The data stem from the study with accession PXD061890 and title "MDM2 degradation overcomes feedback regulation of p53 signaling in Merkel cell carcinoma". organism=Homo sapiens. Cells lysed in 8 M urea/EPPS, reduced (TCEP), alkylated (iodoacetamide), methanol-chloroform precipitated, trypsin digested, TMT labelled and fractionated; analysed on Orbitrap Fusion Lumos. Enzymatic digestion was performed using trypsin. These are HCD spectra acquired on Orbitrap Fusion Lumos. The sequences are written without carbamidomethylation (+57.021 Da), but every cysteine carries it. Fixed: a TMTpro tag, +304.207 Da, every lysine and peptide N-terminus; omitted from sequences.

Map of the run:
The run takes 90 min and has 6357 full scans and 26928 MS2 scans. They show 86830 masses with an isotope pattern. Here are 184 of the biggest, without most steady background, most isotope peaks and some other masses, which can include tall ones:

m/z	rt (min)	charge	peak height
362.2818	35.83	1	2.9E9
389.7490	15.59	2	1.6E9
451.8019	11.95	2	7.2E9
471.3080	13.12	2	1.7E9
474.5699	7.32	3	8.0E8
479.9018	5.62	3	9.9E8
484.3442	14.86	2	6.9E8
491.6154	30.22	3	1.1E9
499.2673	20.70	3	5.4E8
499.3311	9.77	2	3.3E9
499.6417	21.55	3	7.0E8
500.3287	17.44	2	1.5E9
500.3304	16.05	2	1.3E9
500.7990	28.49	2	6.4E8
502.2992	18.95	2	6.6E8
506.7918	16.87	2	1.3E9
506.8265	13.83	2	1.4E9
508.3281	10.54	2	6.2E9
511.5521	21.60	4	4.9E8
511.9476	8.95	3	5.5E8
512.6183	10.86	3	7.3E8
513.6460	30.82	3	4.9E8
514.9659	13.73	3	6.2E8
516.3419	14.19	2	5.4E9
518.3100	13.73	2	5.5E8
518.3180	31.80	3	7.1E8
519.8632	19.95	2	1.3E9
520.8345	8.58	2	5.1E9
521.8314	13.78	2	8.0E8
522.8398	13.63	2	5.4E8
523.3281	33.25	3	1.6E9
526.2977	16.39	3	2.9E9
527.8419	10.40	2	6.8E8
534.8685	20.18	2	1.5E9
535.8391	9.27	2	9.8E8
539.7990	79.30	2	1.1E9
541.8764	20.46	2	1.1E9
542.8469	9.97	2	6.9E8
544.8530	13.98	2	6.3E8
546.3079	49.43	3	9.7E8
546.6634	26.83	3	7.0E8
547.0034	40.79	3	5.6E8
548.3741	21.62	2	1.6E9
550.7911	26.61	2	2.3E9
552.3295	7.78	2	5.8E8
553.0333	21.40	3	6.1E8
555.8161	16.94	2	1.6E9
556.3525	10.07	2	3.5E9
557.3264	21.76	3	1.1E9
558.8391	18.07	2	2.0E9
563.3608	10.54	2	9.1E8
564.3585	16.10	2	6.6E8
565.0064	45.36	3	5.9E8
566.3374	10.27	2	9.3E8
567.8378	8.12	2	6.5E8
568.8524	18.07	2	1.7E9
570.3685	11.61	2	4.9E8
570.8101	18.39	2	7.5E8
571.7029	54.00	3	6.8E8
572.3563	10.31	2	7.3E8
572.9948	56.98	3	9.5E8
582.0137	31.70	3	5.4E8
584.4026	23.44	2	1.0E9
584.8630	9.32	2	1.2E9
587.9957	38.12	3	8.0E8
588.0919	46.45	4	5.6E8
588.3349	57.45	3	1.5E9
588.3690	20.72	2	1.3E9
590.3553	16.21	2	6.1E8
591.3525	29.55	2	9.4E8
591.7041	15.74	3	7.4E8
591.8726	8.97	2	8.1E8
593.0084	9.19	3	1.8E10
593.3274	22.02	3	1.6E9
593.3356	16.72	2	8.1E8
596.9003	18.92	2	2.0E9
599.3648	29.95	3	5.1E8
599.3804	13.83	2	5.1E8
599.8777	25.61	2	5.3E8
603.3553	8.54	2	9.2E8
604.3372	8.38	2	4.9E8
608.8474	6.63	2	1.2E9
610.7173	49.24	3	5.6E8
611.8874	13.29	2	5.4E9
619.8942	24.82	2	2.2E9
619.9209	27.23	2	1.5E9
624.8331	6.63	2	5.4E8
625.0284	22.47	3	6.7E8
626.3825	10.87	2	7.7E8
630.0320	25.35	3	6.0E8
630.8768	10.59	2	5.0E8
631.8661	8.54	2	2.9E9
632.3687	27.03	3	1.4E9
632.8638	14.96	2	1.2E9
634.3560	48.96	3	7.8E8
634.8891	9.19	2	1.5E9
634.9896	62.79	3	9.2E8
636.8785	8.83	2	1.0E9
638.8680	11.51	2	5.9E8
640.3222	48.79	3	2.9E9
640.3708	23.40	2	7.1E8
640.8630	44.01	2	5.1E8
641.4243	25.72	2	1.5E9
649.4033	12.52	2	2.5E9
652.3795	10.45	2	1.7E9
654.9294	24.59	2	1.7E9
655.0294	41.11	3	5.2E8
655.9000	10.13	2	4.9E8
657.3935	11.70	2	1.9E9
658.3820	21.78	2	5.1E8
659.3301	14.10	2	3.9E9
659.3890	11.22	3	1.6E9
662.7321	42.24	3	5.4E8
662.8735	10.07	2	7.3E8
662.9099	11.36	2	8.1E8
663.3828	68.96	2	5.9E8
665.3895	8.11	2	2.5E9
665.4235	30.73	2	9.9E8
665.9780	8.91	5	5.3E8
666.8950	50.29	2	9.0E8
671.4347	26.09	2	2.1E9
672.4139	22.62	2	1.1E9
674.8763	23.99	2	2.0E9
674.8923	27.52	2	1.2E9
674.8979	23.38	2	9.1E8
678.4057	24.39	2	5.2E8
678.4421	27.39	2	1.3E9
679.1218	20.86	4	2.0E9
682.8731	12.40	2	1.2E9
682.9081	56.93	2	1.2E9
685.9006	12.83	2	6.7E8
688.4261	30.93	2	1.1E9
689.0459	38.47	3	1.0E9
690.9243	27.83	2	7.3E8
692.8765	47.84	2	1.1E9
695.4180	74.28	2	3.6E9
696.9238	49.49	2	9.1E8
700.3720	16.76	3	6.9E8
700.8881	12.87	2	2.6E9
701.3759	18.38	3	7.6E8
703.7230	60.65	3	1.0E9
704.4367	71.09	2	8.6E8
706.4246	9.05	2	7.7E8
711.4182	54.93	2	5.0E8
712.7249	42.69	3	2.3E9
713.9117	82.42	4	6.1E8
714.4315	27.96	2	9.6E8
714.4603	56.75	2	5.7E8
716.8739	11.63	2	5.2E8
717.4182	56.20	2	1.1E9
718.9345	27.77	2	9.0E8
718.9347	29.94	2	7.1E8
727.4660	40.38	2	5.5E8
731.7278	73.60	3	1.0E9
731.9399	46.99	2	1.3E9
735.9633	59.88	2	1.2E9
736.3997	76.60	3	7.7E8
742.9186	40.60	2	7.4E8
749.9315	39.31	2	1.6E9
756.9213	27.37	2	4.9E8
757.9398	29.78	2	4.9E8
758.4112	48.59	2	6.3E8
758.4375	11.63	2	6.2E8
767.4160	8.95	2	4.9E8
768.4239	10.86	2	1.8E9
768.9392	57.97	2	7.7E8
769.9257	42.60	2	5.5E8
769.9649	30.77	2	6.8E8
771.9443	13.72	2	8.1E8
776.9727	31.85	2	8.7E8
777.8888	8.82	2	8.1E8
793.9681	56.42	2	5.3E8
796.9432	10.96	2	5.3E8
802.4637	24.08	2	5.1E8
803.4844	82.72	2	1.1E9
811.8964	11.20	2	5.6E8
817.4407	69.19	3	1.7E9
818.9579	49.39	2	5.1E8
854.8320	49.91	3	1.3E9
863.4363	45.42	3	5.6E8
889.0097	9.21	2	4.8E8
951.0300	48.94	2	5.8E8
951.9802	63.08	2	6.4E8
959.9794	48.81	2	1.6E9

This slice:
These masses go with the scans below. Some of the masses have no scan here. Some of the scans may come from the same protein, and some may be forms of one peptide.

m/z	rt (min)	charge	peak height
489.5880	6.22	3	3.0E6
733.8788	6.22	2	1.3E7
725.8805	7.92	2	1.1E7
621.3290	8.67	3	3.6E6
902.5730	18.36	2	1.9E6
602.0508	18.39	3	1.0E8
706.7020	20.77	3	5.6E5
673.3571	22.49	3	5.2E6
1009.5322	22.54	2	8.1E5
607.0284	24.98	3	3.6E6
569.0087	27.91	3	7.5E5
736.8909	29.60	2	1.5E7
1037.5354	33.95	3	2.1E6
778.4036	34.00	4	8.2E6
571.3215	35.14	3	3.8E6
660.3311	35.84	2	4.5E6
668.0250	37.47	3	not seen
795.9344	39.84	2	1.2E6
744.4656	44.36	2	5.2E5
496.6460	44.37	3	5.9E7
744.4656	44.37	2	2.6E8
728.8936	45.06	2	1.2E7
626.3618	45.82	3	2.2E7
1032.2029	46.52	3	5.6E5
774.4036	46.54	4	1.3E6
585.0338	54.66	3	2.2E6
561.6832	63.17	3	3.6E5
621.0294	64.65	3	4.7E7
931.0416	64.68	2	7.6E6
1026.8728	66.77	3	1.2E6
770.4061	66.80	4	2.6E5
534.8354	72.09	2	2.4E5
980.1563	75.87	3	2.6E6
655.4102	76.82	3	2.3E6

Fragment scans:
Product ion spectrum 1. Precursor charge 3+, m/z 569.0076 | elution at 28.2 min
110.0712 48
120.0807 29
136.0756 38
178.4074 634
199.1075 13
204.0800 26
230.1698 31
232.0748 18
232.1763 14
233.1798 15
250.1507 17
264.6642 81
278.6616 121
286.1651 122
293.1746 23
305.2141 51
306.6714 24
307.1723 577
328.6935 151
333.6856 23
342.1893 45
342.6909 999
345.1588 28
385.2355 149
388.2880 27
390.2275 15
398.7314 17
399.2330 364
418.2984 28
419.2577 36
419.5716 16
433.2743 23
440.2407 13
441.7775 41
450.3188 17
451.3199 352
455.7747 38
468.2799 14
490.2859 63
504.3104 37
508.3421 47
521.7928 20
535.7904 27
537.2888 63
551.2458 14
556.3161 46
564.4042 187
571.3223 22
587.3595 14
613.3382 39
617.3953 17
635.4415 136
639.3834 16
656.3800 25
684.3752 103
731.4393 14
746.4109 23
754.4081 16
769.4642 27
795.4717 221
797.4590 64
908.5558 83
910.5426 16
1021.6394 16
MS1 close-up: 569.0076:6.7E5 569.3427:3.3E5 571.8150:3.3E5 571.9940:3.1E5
Proposed peptide: GGHGALICALK
Assignment confidence: near certain, 99%
Peak assignments:
110.0712  imm(H)
204.0800  CA-28 internal
232.0748  CA internal
278.6616  b3^2
305.2141  intact tag
307.1723  b4^2
333.6856  b5-18^2
342.6909  b5^2
345.1588  ICA internal
390.2275  b6-18^2
399.2330  b6^2
419.2577  b2
451.3199  y1
455.7747  b7^2
535.7904  b8^2
556.3161  b3
564.4042  y2
613.3382  b4
635.4415  y3
656.3800  a5
684.3752  b5
769.4642  a6
795.4717  y4
797.4590  b6
908.5558  y5
910.5426  b7
1021.6394  y6

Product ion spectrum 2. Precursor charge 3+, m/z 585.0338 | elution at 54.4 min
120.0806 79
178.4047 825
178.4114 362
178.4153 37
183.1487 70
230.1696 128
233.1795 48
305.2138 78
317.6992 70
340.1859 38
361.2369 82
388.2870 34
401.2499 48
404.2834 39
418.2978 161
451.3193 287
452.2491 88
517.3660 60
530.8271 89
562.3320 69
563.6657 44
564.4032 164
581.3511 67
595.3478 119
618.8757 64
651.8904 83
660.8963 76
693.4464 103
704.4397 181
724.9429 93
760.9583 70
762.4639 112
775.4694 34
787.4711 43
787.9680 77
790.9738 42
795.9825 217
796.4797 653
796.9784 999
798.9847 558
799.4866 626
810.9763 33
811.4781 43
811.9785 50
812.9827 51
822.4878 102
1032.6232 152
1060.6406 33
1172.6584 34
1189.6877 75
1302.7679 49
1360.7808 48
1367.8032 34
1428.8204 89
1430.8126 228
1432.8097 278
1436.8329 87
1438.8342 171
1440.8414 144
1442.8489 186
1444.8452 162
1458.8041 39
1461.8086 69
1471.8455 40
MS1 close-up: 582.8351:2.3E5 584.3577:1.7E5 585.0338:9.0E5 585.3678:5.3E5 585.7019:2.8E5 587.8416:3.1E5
Proposed peptide: LFRPIEELK
Assignment confidence: near certain, 99%
Peak assignments:
120.0806  imm(F)
305.2138  intact tag
361.2369  b3^2
401.2499  b4-17^2
418.2978  b1
451.3193  y1
530.8271  b6^2
564.4032  y2
595.3478  b7^2
651.8904  b8^2
693.4464  y3
704.4397  b3-17
822.4878  y4
1032.6232  y6
1060.6406  b6
1172.6584  b7-17
1189.6877  b7
1302.7679  b8

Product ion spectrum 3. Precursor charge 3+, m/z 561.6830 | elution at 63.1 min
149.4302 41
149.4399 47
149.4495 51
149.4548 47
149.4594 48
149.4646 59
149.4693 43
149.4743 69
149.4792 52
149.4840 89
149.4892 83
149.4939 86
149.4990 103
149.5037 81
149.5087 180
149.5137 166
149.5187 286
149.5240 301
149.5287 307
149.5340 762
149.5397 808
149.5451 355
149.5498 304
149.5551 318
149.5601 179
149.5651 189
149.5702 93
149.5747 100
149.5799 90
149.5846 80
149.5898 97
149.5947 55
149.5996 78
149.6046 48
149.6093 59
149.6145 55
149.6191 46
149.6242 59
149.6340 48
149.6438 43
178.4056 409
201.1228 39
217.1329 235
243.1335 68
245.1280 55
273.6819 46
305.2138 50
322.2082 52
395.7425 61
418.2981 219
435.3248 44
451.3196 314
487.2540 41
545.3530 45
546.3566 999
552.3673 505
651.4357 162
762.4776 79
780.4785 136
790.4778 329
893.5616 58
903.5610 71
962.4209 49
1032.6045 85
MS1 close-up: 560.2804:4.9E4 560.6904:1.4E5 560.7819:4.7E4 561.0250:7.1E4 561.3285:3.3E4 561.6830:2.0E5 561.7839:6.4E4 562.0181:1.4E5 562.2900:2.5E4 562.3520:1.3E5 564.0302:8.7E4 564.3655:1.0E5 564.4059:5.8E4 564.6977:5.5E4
Proposed peptide: LQPFLEVTK
Assignment confidence: near certain, 99%
Peak assignments:
305.2138  intact tag
418.2981  b1
451.3196  y1
487.2540  PFLE internal
546.3566  b2
552.3673  y2
651.4357  y3
762.4776  a4
780.4785  y4
790.4778  b4
893.5616  y5
903.5610  b5
1032.6045  b6

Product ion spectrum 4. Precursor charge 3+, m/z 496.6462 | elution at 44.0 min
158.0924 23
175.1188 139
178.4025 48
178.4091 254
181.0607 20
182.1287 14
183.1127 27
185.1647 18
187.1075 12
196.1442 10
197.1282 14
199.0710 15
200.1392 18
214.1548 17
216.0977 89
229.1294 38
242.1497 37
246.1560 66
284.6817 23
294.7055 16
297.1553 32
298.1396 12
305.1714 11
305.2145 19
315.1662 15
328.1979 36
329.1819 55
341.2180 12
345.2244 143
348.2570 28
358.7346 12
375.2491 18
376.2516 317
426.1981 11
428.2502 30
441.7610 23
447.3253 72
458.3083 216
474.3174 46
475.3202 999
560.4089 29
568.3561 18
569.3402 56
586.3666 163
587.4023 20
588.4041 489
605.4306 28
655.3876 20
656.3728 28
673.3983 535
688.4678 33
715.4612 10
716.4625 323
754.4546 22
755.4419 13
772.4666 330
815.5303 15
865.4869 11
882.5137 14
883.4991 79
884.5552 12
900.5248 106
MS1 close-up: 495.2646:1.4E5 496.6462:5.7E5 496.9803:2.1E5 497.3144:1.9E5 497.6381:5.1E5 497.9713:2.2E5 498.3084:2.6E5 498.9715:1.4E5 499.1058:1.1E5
Proposed peptide: AVIQVSQIVAR
Assignment confidence: near certain, 99%
Peak assignments:
158.0924  y1-17
175.1188  y1
187.1075  VS internal
214.1548  IQ-28 internal
216.0977  SQ internal
229.1294  y2-17
242.1497  IQ internal
246.1560  y2
297.1553  QVS-18 internal
305.2145  intact tag
315.1662  QVS internal
328.1979  y3-17
329.1819  SQI internal
341.2180  VIQ internal
345.2244  y3
348.2570  a1
376.2516  b1
428.2502  IQVS internal
441.7610  y8-18^2
447.3253  a2
458.3083  y4
475.3202  b2
560.4089  a3
569.3402  y5-17
586.3666  y5
588.4041  b3
655.3876  y6-18
656.3728  y6-17
673.3983  y6
688.4678  a4
716.4625  b4
754.4546  y7-18
755.4419  y7-17
772.4666  y7
815.5303  b5
882.5137  y8-18
883.4991  y8-17
884.5552  b6-18
900.5248  y8

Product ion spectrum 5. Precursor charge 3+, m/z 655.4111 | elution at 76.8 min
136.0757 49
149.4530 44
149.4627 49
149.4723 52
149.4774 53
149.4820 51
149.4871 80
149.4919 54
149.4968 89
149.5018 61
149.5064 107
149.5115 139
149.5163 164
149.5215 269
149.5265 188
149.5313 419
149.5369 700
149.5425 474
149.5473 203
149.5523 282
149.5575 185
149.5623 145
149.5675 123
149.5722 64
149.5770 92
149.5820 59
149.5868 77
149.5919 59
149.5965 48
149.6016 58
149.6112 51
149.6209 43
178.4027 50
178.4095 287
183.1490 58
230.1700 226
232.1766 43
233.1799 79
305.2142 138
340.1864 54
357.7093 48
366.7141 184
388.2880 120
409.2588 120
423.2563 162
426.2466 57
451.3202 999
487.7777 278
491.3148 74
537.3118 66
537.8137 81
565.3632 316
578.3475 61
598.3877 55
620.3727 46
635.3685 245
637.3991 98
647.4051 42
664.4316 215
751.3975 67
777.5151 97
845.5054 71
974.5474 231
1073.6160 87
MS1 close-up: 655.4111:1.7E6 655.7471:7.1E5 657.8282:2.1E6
Proposed peptide: SVSGPIEVLLVNK picked at isotope +1
Assignment confidence: near certain, 99%
Peak assignments:
305.2142  intact tag
340.1864  PIE internal
451.3202  y1
491.3148  b2
565.3632  y2
578.3475  b3
635.3685  b4
647.4051  y3-17
664.4316  y3
777.5151  y4
845.5054  b6
974.5474  b7
1073.6160  b8

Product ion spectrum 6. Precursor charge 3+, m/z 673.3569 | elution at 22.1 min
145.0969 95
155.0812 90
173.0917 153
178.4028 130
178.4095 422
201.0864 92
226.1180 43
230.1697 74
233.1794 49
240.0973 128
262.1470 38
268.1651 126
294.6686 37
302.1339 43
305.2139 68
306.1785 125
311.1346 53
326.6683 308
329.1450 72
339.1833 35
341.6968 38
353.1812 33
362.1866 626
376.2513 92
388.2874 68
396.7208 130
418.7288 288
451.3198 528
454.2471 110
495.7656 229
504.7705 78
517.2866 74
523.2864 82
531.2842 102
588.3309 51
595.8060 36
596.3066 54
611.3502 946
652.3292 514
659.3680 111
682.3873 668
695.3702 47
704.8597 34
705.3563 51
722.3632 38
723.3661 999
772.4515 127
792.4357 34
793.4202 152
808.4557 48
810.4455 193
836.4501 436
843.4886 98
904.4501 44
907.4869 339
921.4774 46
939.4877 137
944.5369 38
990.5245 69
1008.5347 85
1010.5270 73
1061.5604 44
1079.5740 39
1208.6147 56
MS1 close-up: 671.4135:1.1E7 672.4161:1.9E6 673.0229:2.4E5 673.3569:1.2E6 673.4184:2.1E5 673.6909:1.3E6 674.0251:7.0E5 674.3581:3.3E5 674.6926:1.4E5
Proposed peptide: AM(ox)EALATAEQACK
Assignment confidence: near certain, 99%
Peak assignments:
145.0969  AT-28 internal
155.0812  AT-18 internal
173.0917  AT internal
201.0864  EA internal
302.1339  TAE internal
305.2139  intact tag
306.1785  y2^2
311.1346  AEQ-18 internal
329.1450  AEQ internal
341.6968  y3^2
376.2513  b1
451.3198  y1
523.2864  b2
588.3309  b3-64
611.3502  y2
652.3292  b3
659.3680  b4-64
682.3873  y3
695.3702  a4
705.3563  b4-18
723.3661  b4
772.4515  b5-64
792.4357  y4-18
793.4202  y4-17
808.4557  a5
810.4455  y4
836.4501  b5
843.4886  b6-64
907.4869  b6
921.4774  y5-18
939.4877  y5
944.5369  b7-64
990.5245  b7-18
1008.5347  b7
1010.5270  y6
1061.5604  b8-18
1079.5740  b8
1208.6147  b9

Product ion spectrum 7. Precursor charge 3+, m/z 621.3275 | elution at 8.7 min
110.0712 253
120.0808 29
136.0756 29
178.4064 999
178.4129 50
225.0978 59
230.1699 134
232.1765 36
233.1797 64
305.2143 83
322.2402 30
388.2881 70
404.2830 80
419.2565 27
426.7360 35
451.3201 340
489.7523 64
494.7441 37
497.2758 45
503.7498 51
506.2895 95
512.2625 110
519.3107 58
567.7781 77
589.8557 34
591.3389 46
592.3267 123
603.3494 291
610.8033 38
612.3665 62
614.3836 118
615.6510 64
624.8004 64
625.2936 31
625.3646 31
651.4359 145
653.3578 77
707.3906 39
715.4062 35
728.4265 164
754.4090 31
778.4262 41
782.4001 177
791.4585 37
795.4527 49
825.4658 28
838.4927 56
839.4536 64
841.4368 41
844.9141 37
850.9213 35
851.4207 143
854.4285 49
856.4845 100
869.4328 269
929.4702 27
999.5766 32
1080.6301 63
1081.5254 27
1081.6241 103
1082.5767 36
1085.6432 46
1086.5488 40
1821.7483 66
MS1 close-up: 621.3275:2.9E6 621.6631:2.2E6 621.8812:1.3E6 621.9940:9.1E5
Proposed peptide: SNFESHQNYK
Assignment confidence: near certain, 99%
Peak assignments:
110.0712  imm(H)
120.0808  imm(F)
136.0756  imm(Y)
305.2143  intact tag
451.3201  y1
494.7441  b6-18^2
497.2758  y5^2
503.7498  b6^2
506.2895  b2
567.7781  b7^2
614.3836  y2
615.6510  p-17^3
624.8004  b8^2
625.3646  a3
653.3578  b3
728.4265  y3
754.4090  a4
782.4001  b4
839.4536  y4-17
841.4368  a5
851.4207  b5-18
856.4845  y4
869.4328  b5

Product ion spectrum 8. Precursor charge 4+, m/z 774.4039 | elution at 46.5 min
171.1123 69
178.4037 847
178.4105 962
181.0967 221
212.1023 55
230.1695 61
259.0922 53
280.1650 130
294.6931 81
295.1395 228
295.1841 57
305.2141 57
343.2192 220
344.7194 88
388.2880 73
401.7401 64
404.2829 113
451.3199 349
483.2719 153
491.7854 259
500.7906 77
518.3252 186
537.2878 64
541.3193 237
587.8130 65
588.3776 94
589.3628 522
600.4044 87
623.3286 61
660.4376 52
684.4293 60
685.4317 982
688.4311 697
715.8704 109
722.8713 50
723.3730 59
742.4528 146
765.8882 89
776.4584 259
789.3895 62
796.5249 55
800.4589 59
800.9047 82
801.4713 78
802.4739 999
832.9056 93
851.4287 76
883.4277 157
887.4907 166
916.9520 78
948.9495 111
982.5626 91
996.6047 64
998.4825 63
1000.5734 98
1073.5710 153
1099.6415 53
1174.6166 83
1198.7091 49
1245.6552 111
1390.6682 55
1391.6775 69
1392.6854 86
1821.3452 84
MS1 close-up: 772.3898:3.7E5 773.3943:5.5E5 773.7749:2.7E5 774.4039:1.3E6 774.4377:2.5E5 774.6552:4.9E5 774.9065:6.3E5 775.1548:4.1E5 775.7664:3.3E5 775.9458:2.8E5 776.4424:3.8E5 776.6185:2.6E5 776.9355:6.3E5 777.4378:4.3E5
Proposed peptide: VNAVNPTVVMTSM(ox)GQATWSDPHK
Assignment confidence: near certain, 99%
Peak assignments:
171.1123  AV internal
212.1023  NP internal
294.6931  y2^2
305.2141  intact tag
343.2192  y3^2
404.2829  b1
451.3199  y1
518.3252  b2
537.2878  y6^2
587.8130  y7^2
588.3776  y2
589.3628  b3
623.3286  y8^2
660.4376  a4
685.4317  y3
688.4311  b4
715.8704  y10^2
789.3895  y11^2
800.4589  y4
800.9047  y12-64^2
802.4739  b5
832.9056  y12^2
851.4287  y13-64^2
883.4277  y13^2
887.4907  y5
916.9520  y14-64^2
948.9495  y14^2
982.5626  b7-18
998.4825  y15^2
1000.5734  b7
1073.5710  y6
1099.6415  b8
1174.6166  y7
1198.7091  b9
1245.6552  y8

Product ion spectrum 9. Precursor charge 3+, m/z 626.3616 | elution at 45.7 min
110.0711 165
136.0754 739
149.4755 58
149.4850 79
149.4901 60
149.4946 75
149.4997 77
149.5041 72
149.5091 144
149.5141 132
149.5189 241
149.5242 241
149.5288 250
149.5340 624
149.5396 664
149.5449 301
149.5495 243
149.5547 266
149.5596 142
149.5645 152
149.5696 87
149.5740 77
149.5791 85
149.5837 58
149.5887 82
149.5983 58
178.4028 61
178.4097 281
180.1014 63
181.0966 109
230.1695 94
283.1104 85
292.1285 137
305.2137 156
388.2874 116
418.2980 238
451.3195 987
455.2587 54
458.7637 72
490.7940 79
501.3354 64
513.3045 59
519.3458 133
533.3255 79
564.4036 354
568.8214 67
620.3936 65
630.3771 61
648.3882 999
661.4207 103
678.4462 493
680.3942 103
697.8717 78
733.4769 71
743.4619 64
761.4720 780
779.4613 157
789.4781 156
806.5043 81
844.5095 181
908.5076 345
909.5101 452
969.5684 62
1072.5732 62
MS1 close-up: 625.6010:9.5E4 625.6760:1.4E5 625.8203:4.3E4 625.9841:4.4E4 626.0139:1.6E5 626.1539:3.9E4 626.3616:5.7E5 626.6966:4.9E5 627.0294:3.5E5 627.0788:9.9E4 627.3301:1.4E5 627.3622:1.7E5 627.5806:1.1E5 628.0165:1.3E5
Proposed peptide: LTELM(ox)YQNLK
Assignment confidence: near certain, 99%
Peak assignments:
136.0754  imm(Y)
292.1285  YQ internal
305.2137  intact tag
418.2980  b1
451.3195  y1
501.3354  b2-18
519.3458  b2
564.4036  y2
620.3936  a3
630.3771  b3-18
648.3882  b3
661.4207  y3-17
678.4462  y3
733.4769  a4
743.4619  b4-18
761.4720  b4
789.4781  y4-17
806.5043  y4
844.5095  b5-64
908.5076  b5
969.5684  y5

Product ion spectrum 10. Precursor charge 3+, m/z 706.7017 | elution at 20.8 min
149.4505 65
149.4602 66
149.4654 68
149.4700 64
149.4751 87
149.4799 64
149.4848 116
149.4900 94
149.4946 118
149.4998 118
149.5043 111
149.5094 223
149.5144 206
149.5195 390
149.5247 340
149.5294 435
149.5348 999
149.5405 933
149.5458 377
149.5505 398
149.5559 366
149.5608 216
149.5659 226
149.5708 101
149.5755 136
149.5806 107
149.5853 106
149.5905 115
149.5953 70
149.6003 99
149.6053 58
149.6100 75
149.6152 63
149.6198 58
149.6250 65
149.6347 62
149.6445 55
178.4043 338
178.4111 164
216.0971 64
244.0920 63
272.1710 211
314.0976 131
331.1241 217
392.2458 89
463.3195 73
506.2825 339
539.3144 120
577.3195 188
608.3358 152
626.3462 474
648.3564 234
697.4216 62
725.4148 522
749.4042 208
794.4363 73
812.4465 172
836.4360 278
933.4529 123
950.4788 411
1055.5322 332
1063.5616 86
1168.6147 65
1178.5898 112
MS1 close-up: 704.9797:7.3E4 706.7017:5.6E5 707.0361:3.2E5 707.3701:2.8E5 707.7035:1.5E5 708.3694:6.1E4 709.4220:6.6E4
Proposed peptide: SFSVSQDLNSTAAPHPR
Assignment confidence: near certain, 99%
Peak assignments:
272.1710  y2
331.1241  SQD internal
392.2458  b1
506.2825  y4
539.3144  b2
577.3195  y5
608.3358  b3-18
626.3462  b3
648.3564  y6
697.4216  a4
725.4148  b4
749.4042  y7
794.4363  b5-18
812.4465  b5
836.4360  y8
933.4529  y9-17
950.4788  y9
1055.5322  b7
1063.5616  y10
1168.6147  b8
1178.5898  y11

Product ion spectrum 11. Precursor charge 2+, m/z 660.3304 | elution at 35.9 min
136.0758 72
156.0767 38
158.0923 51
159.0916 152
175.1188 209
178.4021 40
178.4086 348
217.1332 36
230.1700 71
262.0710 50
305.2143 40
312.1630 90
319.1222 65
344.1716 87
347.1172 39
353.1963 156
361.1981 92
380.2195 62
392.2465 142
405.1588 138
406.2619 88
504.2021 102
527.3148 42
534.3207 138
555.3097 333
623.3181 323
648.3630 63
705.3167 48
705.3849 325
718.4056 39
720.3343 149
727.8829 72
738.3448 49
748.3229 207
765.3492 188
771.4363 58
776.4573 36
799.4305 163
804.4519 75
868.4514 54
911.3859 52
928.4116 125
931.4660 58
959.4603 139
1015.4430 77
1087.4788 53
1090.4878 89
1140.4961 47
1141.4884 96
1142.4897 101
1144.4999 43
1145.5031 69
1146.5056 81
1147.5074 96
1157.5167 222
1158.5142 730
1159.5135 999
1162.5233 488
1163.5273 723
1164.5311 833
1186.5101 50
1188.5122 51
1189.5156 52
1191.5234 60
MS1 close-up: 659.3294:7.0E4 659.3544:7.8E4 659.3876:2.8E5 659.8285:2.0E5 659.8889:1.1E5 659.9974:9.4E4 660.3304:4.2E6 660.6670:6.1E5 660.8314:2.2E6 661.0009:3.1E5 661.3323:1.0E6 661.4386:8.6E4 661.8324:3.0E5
Proposed peptide: SYPFCWR
Assignment confidence: near certain, 98%
Peak assignments:
136.0758  imm(Y)
158.0923  y1-17
159.0916  imm(W)
175.1188  y1
305.2143  intact tag
344.1716  y2-17
361.1981  y2
392.2465  b1
405.1588  PFC internal
504.2021  y3-17
527.3148  a2
555.3097  b2
748.3229  y5-17
765.3492  y5
771.4363  a4
799.4305  b4
911.3859  y6-17
928.4116  y6
931.4660  a5
959.4603  b5

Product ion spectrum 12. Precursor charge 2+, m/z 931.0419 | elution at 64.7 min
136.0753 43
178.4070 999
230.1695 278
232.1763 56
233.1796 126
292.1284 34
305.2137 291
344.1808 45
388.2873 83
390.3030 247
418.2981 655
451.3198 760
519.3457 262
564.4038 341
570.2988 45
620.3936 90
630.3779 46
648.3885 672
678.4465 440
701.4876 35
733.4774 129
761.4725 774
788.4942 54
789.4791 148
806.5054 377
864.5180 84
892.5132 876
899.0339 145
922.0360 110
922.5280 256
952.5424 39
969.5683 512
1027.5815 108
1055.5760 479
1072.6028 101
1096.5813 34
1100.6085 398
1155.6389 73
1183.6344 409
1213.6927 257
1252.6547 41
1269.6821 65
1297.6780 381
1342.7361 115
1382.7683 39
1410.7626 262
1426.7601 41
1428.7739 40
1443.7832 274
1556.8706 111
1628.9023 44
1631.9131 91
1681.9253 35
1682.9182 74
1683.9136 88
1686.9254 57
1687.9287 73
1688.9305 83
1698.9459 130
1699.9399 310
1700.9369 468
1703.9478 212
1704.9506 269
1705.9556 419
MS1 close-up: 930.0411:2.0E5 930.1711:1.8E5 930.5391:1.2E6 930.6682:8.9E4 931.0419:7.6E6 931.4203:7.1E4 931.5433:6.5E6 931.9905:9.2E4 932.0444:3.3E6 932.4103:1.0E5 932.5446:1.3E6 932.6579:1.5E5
Relative to scan 9, this peptide measures about 15.99 Da lighter. Recurring here: scan 9's b2, b3, b4, y1, y2, y3, y4 and y5. Moved by the same mass: scan 9's b5 to 892.5132.
Proposed peptide: LTELMYQNLK
Assignment confidence: near certain, 99%
Peak assignments:
136.0753  imm(Y)
292.1284  YQ internal
305.2137  intact tag
344.1808  TEL internal
390.3030  a1
418.2981  b1
451.3198  y1
519.3457  b2
564.4038  y2
620.3936  a3
630.3779  b3-18
648.3885  b3
678.4465  y3
733.4774  a4
761.4725  b4
788.4942  y4-18
789.4791  y4-17
806.5054  y4
864.5180  a5
892.5132  b5
922.0360  p-18^2
922.5280  p-17^2
952.5424  y5-17
969.5683  y5
1027.5815  a6
1055.5760  b6
1100.6085  y6
1155.6389  a7
1183.6344  b7
1213.6927  y7
1269.6821  a8
1297.6780  b8
1342.7361  y8
1382.7683  a9
1410.7626  b9
1426.7601  y9-17
1443.7832  y9

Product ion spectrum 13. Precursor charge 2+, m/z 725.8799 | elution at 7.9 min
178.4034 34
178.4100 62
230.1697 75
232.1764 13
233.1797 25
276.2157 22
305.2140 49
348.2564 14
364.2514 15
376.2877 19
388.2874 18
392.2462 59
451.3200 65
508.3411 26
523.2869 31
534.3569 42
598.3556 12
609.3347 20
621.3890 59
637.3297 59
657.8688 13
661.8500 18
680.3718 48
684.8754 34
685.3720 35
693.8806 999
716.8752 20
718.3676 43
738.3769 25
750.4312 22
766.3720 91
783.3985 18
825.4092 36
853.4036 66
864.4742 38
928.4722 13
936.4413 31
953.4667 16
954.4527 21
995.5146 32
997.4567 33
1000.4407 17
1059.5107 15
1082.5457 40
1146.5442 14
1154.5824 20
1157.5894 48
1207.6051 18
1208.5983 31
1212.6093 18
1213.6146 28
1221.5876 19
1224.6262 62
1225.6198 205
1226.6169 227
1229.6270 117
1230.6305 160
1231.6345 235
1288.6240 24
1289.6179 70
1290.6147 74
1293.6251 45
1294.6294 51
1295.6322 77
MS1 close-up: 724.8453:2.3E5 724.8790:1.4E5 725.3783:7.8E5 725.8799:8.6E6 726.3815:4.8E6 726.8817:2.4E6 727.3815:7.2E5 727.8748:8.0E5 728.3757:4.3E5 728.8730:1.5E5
Proposed peptide: SMNESM(ox)K
Assignment confidence: very likely, 90%
Peak assignments:
305.2140  intact tag
364.2514  a1
392.2462  b1
451.3200  y1
523.2869  b2
534.3569  y2-64
598.3556  y2
609.3347  a3
621.3890  y3-64
637.3297  b3
693.8806  p-64^2
716.8752  p-18^2
738.3769  a4
750.4312  y4-64
766.3720  b4
825.4092  a5
853.4036  b5
864.4742  y5-64
928.4722  y5
936.4413  b6-64
995.5146  y6-64
1000.4407  b6
1059.5107  y6

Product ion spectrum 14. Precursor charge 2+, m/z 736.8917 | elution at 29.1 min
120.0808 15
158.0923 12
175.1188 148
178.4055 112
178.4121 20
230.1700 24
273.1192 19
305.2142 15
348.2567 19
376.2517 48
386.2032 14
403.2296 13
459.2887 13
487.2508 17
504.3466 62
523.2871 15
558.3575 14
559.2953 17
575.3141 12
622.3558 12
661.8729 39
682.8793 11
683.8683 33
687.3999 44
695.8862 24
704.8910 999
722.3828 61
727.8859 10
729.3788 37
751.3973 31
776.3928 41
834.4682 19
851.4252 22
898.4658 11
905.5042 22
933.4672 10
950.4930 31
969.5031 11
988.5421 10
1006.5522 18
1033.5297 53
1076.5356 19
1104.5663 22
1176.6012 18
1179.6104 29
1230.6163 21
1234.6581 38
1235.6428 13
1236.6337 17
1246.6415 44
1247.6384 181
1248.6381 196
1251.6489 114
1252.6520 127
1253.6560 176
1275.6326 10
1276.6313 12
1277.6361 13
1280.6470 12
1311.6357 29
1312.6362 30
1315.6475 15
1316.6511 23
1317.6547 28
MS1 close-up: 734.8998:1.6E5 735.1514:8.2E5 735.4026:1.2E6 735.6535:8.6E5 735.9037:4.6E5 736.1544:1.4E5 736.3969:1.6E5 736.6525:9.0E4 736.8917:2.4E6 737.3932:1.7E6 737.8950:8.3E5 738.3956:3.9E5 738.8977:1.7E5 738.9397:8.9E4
Proposed peptide: AM(ox)VEFATLDR
Assignment confidence: near certain, 99%
Peak assignments:
120.0808  imm(F)
158.0923  y1-17
175.1188  y1
273.1192  y2-17
305.2142  intact tag
348.2567  a1
376.2517  b1
386.2032  y3-17
403.2296  y3
459.2887  b2-64
487.2508  y4-17
523.2871  b2
558.3575  b3-64
575.3141  y5
622.3558  b3
687.3999  b4-64
704.8910  p-64^2
722.3828  y6
727.8859  p-18^2
751.3973  b4
834.4682  b5-64
851.4252  y7
898.4658  b5
905.5042  b6-64
933.4672  y8-17
950.4930  y8
969.5031  b6
1006.5522  b7-64
1033.5297  y9-64
1234.6581  b9-64
1280.6470  b9-18

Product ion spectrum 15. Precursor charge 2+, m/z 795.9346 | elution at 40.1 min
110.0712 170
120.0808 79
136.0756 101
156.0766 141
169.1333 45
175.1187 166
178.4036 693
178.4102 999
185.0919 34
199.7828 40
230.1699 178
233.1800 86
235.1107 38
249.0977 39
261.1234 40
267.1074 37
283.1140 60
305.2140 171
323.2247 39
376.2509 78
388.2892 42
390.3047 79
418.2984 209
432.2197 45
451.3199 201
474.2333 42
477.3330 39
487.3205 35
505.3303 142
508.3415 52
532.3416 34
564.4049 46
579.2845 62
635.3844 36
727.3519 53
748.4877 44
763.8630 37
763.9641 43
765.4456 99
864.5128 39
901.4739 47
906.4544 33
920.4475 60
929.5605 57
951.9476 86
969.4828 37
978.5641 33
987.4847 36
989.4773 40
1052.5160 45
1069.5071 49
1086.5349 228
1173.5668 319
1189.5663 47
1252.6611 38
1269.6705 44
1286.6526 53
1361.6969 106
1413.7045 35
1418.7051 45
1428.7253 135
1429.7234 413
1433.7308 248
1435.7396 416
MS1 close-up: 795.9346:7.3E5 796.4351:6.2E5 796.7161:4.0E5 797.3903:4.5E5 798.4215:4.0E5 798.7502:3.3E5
Proposed peptide: LSPYVNYQFR
Assignment confidence: near certain, 99%
Peak assignments:
120.0808  imm(F)
136.0756  imm(Y)
175.1187  y1
305.2140  intact tag
390.3047  a1
418.2984  b1
474.2333  PYVN internal
477.3330  a2
487.3205  b2-18
505.3303  b2
727.3519  y5
765.4456  b4
864.5128  b5
978.5641  b6
989.4773  y7
1069.5071  y8-17
1086.5349  y8
1173.5668  y9
1252.6611  b8-17
1269.6705  b8

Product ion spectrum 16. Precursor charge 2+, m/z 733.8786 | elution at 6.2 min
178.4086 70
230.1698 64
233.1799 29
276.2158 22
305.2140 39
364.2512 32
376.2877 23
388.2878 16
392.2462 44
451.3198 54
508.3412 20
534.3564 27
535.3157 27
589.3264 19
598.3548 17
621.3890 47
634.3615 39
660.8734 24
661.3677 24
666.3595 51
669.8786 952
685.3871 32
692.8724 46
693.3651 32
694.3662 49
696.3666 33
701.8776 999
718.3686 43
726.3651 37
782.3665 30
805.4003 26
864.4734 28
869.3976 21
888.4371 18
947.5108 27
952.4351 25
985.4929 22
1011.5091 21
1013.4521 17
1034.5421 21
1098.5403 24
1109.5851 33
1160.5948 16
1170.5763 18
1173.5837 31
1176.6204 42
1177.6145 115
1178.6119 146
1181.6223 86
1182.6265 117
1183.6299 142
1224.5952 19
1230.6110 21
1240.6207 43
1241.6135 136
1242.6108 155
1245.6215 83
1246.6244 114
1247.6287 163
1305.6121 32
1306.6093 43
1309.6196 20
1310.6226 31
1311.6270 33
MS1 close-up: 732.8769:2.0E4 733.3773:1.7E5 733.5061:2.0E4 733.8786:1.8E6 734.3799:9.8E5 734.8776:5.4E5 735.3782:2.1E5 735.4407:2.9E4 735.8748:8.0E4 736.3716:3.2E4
Against scan 13, the neutral mass is about 16.00 Da heavier. Recurring here: that scan's b1, y1 and y2. Shifted by that mass: that scan's b4 to 782.3665, b5 to 869.3976.
Proposed peptide: SM(ox)NESM(ox)K
Assignment confidence: very likely, 90%
Peak assignments:
305.2140  intact tag
364.2512  a1
392.2462  b1
451.3198  y1
534.3564  y2-64
589.3264  b3-64
598.3548  y2
621.3890  y3-64
685.3871  y3
701.8776  p-64^2
718.3686  b4-64
782.3665  b4
805.4003  b5-64
864.4734  y5-64
869.3976  b5
952.4351  b6-64
1011.5091  y6-64

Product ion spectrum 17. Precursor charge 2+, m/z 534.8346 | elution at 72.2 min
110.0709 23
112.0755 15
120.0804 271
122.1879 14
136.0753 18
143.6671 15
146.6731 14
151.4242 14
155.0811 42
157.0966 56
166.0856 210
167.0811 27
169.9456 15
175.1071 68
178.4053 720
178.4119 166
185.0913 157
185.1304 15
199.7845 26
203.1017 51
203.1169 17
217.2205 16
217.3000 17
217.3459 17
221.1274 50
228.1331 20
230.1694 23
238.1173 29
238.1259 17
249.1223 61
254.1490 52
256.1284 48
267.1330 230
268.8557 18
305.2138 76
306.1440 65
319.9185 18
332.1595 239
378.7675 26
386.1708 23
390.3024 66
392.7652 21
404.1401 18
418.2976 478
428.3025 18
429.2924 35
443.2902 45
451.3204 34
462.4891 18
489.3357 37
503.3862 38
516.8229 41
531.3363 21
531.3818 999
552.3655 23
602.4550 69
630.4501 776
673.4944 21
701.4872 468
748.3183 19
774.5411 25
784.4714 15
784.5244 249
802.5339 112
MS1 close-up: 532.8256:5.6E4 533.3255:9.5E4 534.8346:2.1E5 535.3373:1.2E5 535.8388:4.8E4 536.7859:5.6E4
Proposed peptide: LLVATTF
Assignment confidence: near certain, 98%
Peak assignments:
120.0804  imm(F)
166.0856  y1
175.1071  TT-28 internal
185.0913  TT-18 internal
203.1017  TT internal
249.1223  y2-18
267.1330  y2
305.2138  intact tag
390.3024  a1
418.2976  b1
503.3862  a2
531.3818  b2
602.4550  a3
630.4501  b3
673.4944  a4
701.4872  b4
774.5411  a5
784.5244  b5-18
802.5339  b5

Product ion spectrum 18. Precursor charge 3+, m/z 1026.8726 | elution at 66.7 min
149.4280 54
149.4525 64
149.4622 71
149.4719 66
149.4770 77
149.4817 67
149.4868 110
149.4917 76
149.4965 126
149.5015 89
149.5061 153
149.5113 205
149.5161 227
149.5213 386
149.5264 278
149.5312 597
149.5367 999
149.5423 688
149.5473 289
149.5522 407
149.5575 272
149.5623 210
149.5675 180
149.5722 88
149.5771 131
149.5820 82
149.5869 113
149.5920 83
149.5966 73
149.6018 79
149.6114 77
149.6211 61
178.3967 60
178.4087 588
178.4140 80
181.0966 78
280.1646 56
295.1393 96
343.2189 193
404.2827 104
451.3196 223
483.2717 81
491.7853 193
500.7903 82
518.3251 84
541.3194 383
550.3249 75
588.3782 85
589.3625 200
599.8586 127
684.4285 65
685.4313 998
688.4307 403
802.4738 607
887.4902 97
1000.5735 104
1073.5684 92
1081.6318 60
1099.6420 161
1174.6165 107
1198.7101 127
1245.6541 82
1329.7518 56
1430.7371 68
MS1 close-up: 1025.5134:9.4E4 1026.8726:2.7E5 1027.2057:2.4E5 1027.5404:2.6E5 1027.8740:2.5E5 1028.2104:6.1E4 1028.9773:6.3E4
Compared with scan 8, the neutral mass is about 15.99 Da lighter. Shared peaks include that scan's y1, y2, y3, y3^2, y5, y6, y7 and y8.
Proposed peptide: VNAVNPTVVMTSMGQATWSDPHK
Assignment confidence: near certain, 99%
Peak assignments:
343.2189  y3^2
404.2827  b1
451.3196  y1
518.3251  b2
588.3782  y2
589.3625  b3
685.4313  y3
688.4307  b4
802.4738  b5
887.4902  y5
1000.5735  b7
1073.5684  y6
1081.6318  b8-18
1099.6420  b8
1174.6165  y7
1198.7101  b9
1245.6541  y8
1329.7518  b10
1430.7371  y10

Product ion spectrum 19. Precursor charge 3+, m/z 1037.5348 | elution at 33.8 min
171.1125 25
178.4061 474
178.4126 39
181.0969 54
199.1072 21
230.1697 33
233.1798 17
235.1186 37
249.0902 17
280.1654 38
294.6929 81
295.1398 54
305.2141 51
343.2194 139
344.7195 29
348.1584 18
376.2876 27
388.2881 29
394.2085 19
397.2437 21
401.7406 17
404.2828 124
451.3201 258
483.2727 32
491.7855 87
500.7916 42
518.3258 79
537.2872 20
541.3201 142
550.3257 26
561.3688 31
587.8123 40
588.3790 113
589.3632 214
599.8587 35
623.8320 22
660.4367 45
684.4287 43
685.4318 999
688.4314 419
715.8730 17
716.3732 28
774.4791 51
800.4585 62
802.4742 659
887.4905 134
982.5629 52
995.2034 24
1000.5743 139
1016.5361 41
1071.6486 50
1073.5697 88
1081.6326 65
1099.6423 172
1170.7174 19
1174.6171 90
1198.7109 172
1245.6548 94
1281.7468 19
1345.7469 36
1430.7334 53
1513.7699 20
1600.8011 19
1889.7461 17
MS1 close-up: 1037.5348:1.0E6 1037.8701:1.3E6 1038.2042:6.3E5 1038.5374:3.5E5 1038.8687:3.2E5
Relative to scan 8, this peptide measures about 16.00 Da heavier. Recurring here: scan 8's y4, y5, y6, y6^2, y7, y7^2, y8 and y10^2.
Proposed peptide: VNAVNPTVVM(ox)TSM(ox)GQATWSDPHK
Assignment confidence: near certain, 99%
Peak assignments:
171.1125  AV internal
181.0969  PT-18 internal
199.1072  PT internal
235.1186  PH internal
249.0902  M(ox)T internal
294.6929  y2^2
305.2141  intact tag
343.2194  y3^2
348.1584  VM(ox)T internal
376.2876  a1
397.2437  PTVV internal
404.2828  b1
451.3201  y1
518.3258  b2
537.2872  y6^2
561.3688  a3
587.8123  y7^2
588.3790  y2
589.3632  b3
660.4367  a4
685.4318  y3
688.4314  b4
715.8730  y10^2
716.3732  y10^2 iso1
774.4791  a5
800.4585  y4
802.4742  b5
887.4905  y5
982.5629  b7-18
1000.5743  b7
1071.6486  a8
1073.5697  y6
1081.6326  b8-18
1099.6423  b8
1170.7174  a9
1174.6171  y7
1198.7109  b9
1245.6548  y8
1281.7468  b10-64
1345.7469  b10
1430.7334  y10
1513.7699  y11-64
1600.8011  y12-64

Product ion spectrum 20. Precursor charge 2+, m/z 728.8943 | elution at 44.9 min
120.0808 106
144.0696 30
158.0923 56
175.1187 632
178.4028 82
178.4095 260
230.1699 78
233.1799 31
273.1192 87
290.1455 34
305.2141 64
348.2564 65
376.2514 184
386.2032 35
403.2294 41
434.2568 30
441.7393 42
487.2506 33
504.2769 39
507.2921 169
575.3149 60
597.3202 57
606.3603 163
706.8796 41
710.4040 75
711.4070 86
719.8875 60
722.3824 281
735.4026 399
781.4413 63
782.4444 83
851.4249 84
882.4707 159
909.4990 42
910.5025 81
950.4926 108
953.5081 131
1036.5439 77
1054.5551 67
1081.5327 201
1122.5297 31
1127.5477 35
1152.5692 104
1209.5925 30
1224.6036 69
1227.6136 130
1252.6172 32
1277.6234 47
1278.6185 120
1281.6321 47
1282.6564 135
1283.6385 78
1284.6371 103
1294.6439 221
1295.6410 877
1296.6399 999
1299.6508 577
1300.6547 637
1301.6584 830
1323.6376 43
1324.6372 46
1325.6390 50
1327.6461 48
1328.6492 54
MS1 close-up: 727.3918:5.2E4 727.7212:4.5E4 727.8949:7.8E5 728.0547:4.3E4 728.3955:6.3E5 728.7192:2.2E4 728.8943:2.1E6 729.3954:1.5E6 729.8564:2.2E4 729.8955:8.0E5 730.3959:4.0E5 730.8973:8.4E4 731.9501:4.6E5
Relative to scan 14, this peptide measures about 15.99 Da lighter. Shared peaks include that scan's b1, y1, y3, y5, y6, y7 and y8. Moved by the same mass: scan 14's b2 to 507.2921, b3 to 606.3603, b4 to 735.4026, b5 to 882.4707, b6 to 953.5081.
Proposed peptide: AMVEFATLDR
Assignment confidence: near certain, 99%
Peak assignments:
120.0808  imm(F)
158.0923  y1-17
175.1187  y1
273.1192  y2-17
290.1455  y2
305.2141  intact tag
348.2564  a1
376.2514  b1
386.2032  y3-17
403.2294  y3
487.2506  y4-17
504.2769  y4
507.2921  b2
575.3149  y5
606.3603  b3
719.8875  p-18^2
722.3824  y6
735.4026  b4
851.4249  y7
882.4707  b5
950.4926  y8
953.5081  b6
1036.5439  b7-18
1054.5551  b7
1081.5327  y9
1282.6564  b9

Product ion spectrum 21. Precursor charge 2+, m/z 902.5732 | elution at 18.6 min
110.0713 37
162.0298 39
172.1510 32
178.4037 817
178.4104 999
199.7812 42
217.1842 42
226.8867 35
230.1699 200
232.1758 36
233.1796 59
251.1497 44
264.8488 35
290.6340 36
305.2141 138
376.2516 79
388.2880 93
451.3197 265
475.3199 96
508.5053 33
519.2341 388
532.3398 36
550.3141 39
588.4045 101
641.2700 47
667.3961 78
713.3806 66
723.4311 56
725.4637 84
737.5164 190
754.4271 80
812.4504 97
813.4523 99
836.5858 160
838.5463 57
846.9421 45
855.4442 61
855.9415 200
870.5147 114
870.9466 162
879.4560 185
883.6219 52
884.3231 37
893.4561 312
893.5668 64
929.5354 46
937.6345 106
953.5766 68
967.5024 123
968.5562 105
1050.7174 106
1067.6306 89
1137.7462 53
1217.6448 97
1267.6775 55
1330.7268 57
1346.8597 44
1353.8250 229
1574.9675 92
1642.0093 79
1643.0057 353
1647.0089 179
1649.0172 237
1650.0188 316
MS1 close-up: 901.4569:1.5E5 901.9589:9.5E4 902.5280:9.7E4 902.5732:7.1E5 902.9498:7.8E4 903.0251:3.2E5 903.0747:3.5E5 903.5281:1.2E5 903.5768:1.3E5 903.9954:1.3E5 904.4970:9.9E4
Proposed peptide: KVTLSTDK
Assignment confidence: near certain, 99%
Peak assignments:
305.2141  intact tag
451.3197  y1
667.3961  y3
737.5164  b1
754.4271  y4
836.5858  b2
893.5668  p-18^2
937.6345  b3
968.5562  y6
1050.7174  b4
1067.6306  y7
1137.7462  b5
1353.8250  b7

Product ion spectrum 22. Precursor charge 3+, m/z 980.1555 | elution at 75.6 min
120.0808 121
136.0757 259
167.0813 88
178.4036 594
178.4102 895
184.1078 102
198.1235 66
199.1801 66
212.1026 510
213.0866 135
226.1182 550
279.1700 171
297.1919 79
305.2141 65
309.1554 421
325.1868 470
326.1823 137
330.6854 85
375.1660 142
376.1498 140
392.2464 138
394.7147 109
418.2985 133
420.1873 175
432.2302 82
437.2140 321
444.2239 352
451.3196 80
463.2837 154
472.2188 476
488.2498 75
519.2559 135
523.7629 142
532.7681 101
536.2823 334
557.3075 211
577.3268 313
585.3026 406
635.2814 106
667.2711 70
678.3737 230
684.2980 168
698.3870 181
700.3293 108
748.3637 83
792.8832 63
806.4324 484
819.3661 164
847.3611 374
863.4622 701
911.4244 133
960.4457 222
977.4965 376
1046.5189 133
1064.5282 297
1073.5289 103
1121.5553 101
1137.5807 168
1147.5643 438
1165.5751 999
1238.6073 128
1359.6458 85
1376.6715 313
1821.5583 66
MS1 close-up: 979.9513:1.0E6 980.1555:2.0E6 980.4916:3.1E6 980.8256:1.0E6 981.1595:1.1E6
Proposed peptide: unassigned

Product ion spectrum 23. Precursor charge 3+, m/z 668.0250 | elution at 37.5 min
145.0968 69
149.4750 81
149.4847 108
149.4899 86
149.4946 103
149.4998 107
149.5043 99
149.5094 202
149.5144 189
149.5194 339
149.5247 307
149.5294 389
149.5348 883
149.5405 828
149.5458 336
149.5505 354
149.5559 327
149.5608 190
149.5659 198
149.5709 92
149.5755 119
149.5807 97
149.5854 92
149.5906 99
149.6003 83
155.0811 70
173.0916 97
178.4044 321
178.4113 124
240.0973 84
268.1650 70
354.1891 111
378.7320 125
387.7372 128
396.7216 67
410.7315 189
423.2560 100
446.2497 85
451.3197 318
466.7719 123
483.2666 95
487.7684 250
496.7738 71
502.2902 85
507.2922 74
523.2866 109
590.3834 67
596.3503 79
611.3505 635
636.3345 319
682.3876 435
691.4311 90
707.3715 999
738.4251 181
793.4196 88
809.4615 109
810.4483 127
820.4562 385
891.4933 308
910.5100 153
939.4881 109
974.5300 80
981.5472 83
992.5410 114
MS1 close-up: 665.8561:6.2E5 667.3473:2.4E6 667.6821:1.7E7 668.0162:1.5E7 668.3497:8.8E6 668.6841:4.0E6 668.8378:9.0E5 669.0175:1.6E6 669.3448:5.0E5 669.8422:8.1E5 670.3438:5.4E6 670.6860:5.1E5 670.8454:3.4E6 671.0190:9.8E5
Against scan 6, the neutral mass is about 16.00 Da lighter. The peaks in common include that scan's y1, y2, y3, y4 and y5. Shifted by that mass: scan 6's b2 to 507.2922, b3 to 636.3345, b4 to 707.3715, b5 to 820.4562, b6 to 891.4933.
Proposed peptide: AMEALATAEQACK
Assignment confidence: near certain, 99%
Peak assignments:
451.3197  y1
507.2922  b2
611.3505  y2
636.3345  b3
682.3876  y3
707.3715  b4
793.4196  y4-17
810.4483  y4
820.4562  b5
891.4933  b6
939.4881  y5
974.5300  b7-18
992.5410  b7

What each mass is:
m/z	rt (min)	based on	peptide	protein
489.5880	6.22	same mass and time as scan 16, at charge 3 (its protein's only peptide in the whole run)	SM(ox)NESM(ox)K	PLGRKT (rests on one peptide)
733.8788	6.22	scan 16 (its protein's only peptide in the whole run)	SM(ox)NESM(ox)K	PLGRKT (rests on one peptide)
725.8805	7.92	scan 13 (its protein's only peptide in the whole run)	SMNESM(ox)K	PLGRKT (rests on one peptide)
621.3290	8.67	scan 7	SNFESHQNYK	IARS1
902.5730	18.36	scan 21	KVTLSTDK	IARS1
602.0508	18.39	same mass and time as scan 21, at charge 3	KVTLSTDK	IARS1
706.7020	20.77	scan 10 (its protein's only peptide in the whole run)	SFSVSQDLNSTAAPHPR	SNUPN (rests on one peptide)
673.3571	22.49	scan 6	AM(ox)EALATAEQACK	RRBP1
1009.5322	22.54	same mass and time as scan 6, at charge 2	AM(ox)EALATAEQACK	RRBP1
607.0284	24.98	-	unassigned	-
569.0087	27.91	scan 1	GGHGALICALK	ESD
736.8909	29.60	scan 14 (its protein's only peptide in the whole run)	AM(ox)VEFATLDR	NSMCE2 (rests on one peptide)
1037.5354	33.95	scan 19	VNAVNPTVVM(ox)TSM(ox)GQATWSDPHK	DCXR
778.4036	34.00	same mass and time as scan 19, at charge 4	VNAVNPTVVM(ox)TSM(ox)GQATWSDPHK	DCXR
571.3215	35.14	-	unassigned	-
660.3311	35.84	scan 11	SYPFCWR	IARS1
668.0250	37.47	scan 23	AMEALATAEQACK	RRBP1
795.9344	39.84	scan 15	LSPYVNYQFR	NFASC
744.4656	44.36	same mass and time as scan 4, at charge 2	AVIQVSQIVAR	DCXR
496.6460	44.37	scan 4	AVIQVSQIVAR	DCXR
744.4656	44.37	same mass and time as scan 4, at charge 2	AVIQVSQIVAR	DCXR
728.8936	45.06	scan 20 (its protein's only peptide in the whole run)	AMVEFATLDR	NSMCE2 (rests on one peptide)
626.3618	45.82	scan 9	LTELM(ox)YQNLK	IARS1
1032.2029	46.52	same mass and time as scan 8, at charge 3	VNAVNPTVVMTSM(ox)GQATWSDPHK	DCXR
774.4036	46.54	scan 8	VNAVNPTVVMTSM(ox)GQATWSDPHK	DCXR
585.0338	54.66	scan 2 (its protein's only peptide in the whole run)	LFRPIEELK	SIL1 (rests on one peptide)
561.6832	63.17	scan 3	LQPFLEVTK	DCXR
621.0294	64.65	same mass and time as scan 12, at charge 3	LTELMYQNLK	IARS1
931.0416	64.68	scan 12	LTELMYQNLK	IARS1
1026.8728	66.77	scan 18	VNAVNPTVVMTSMGQATWSDPHK	DCXR
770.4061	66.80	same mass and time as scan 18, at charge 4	VNAVNPTVVMTSMGQATWSDPHK	DCXR
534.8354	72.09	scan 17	LLVATTF	IARS1
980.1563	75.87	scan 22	unassigned	-
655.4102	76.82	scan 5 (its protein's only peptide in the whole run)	SVSGPIEVLLVNK picked at isotope +1	E2F4 (rests on one peptide)

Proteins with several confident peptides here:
- Scans 3, 4, 8, 18 and 19: 3 peptides of L-xylulose reductase (DCXR, Q7Z4W1). These scans cover residues 89-97, 110-120 and 174-196 of its 244 residues.
- Scans 7, 9, 11, 12, 17 and 21: 5 peptides of Isoleucine--tRNA ligase, cytoplasmic (IARS1, P41252). These scans cover residues 190-199, 387-393, 396-402, 776-785 and 878-885 of its 1262 residues.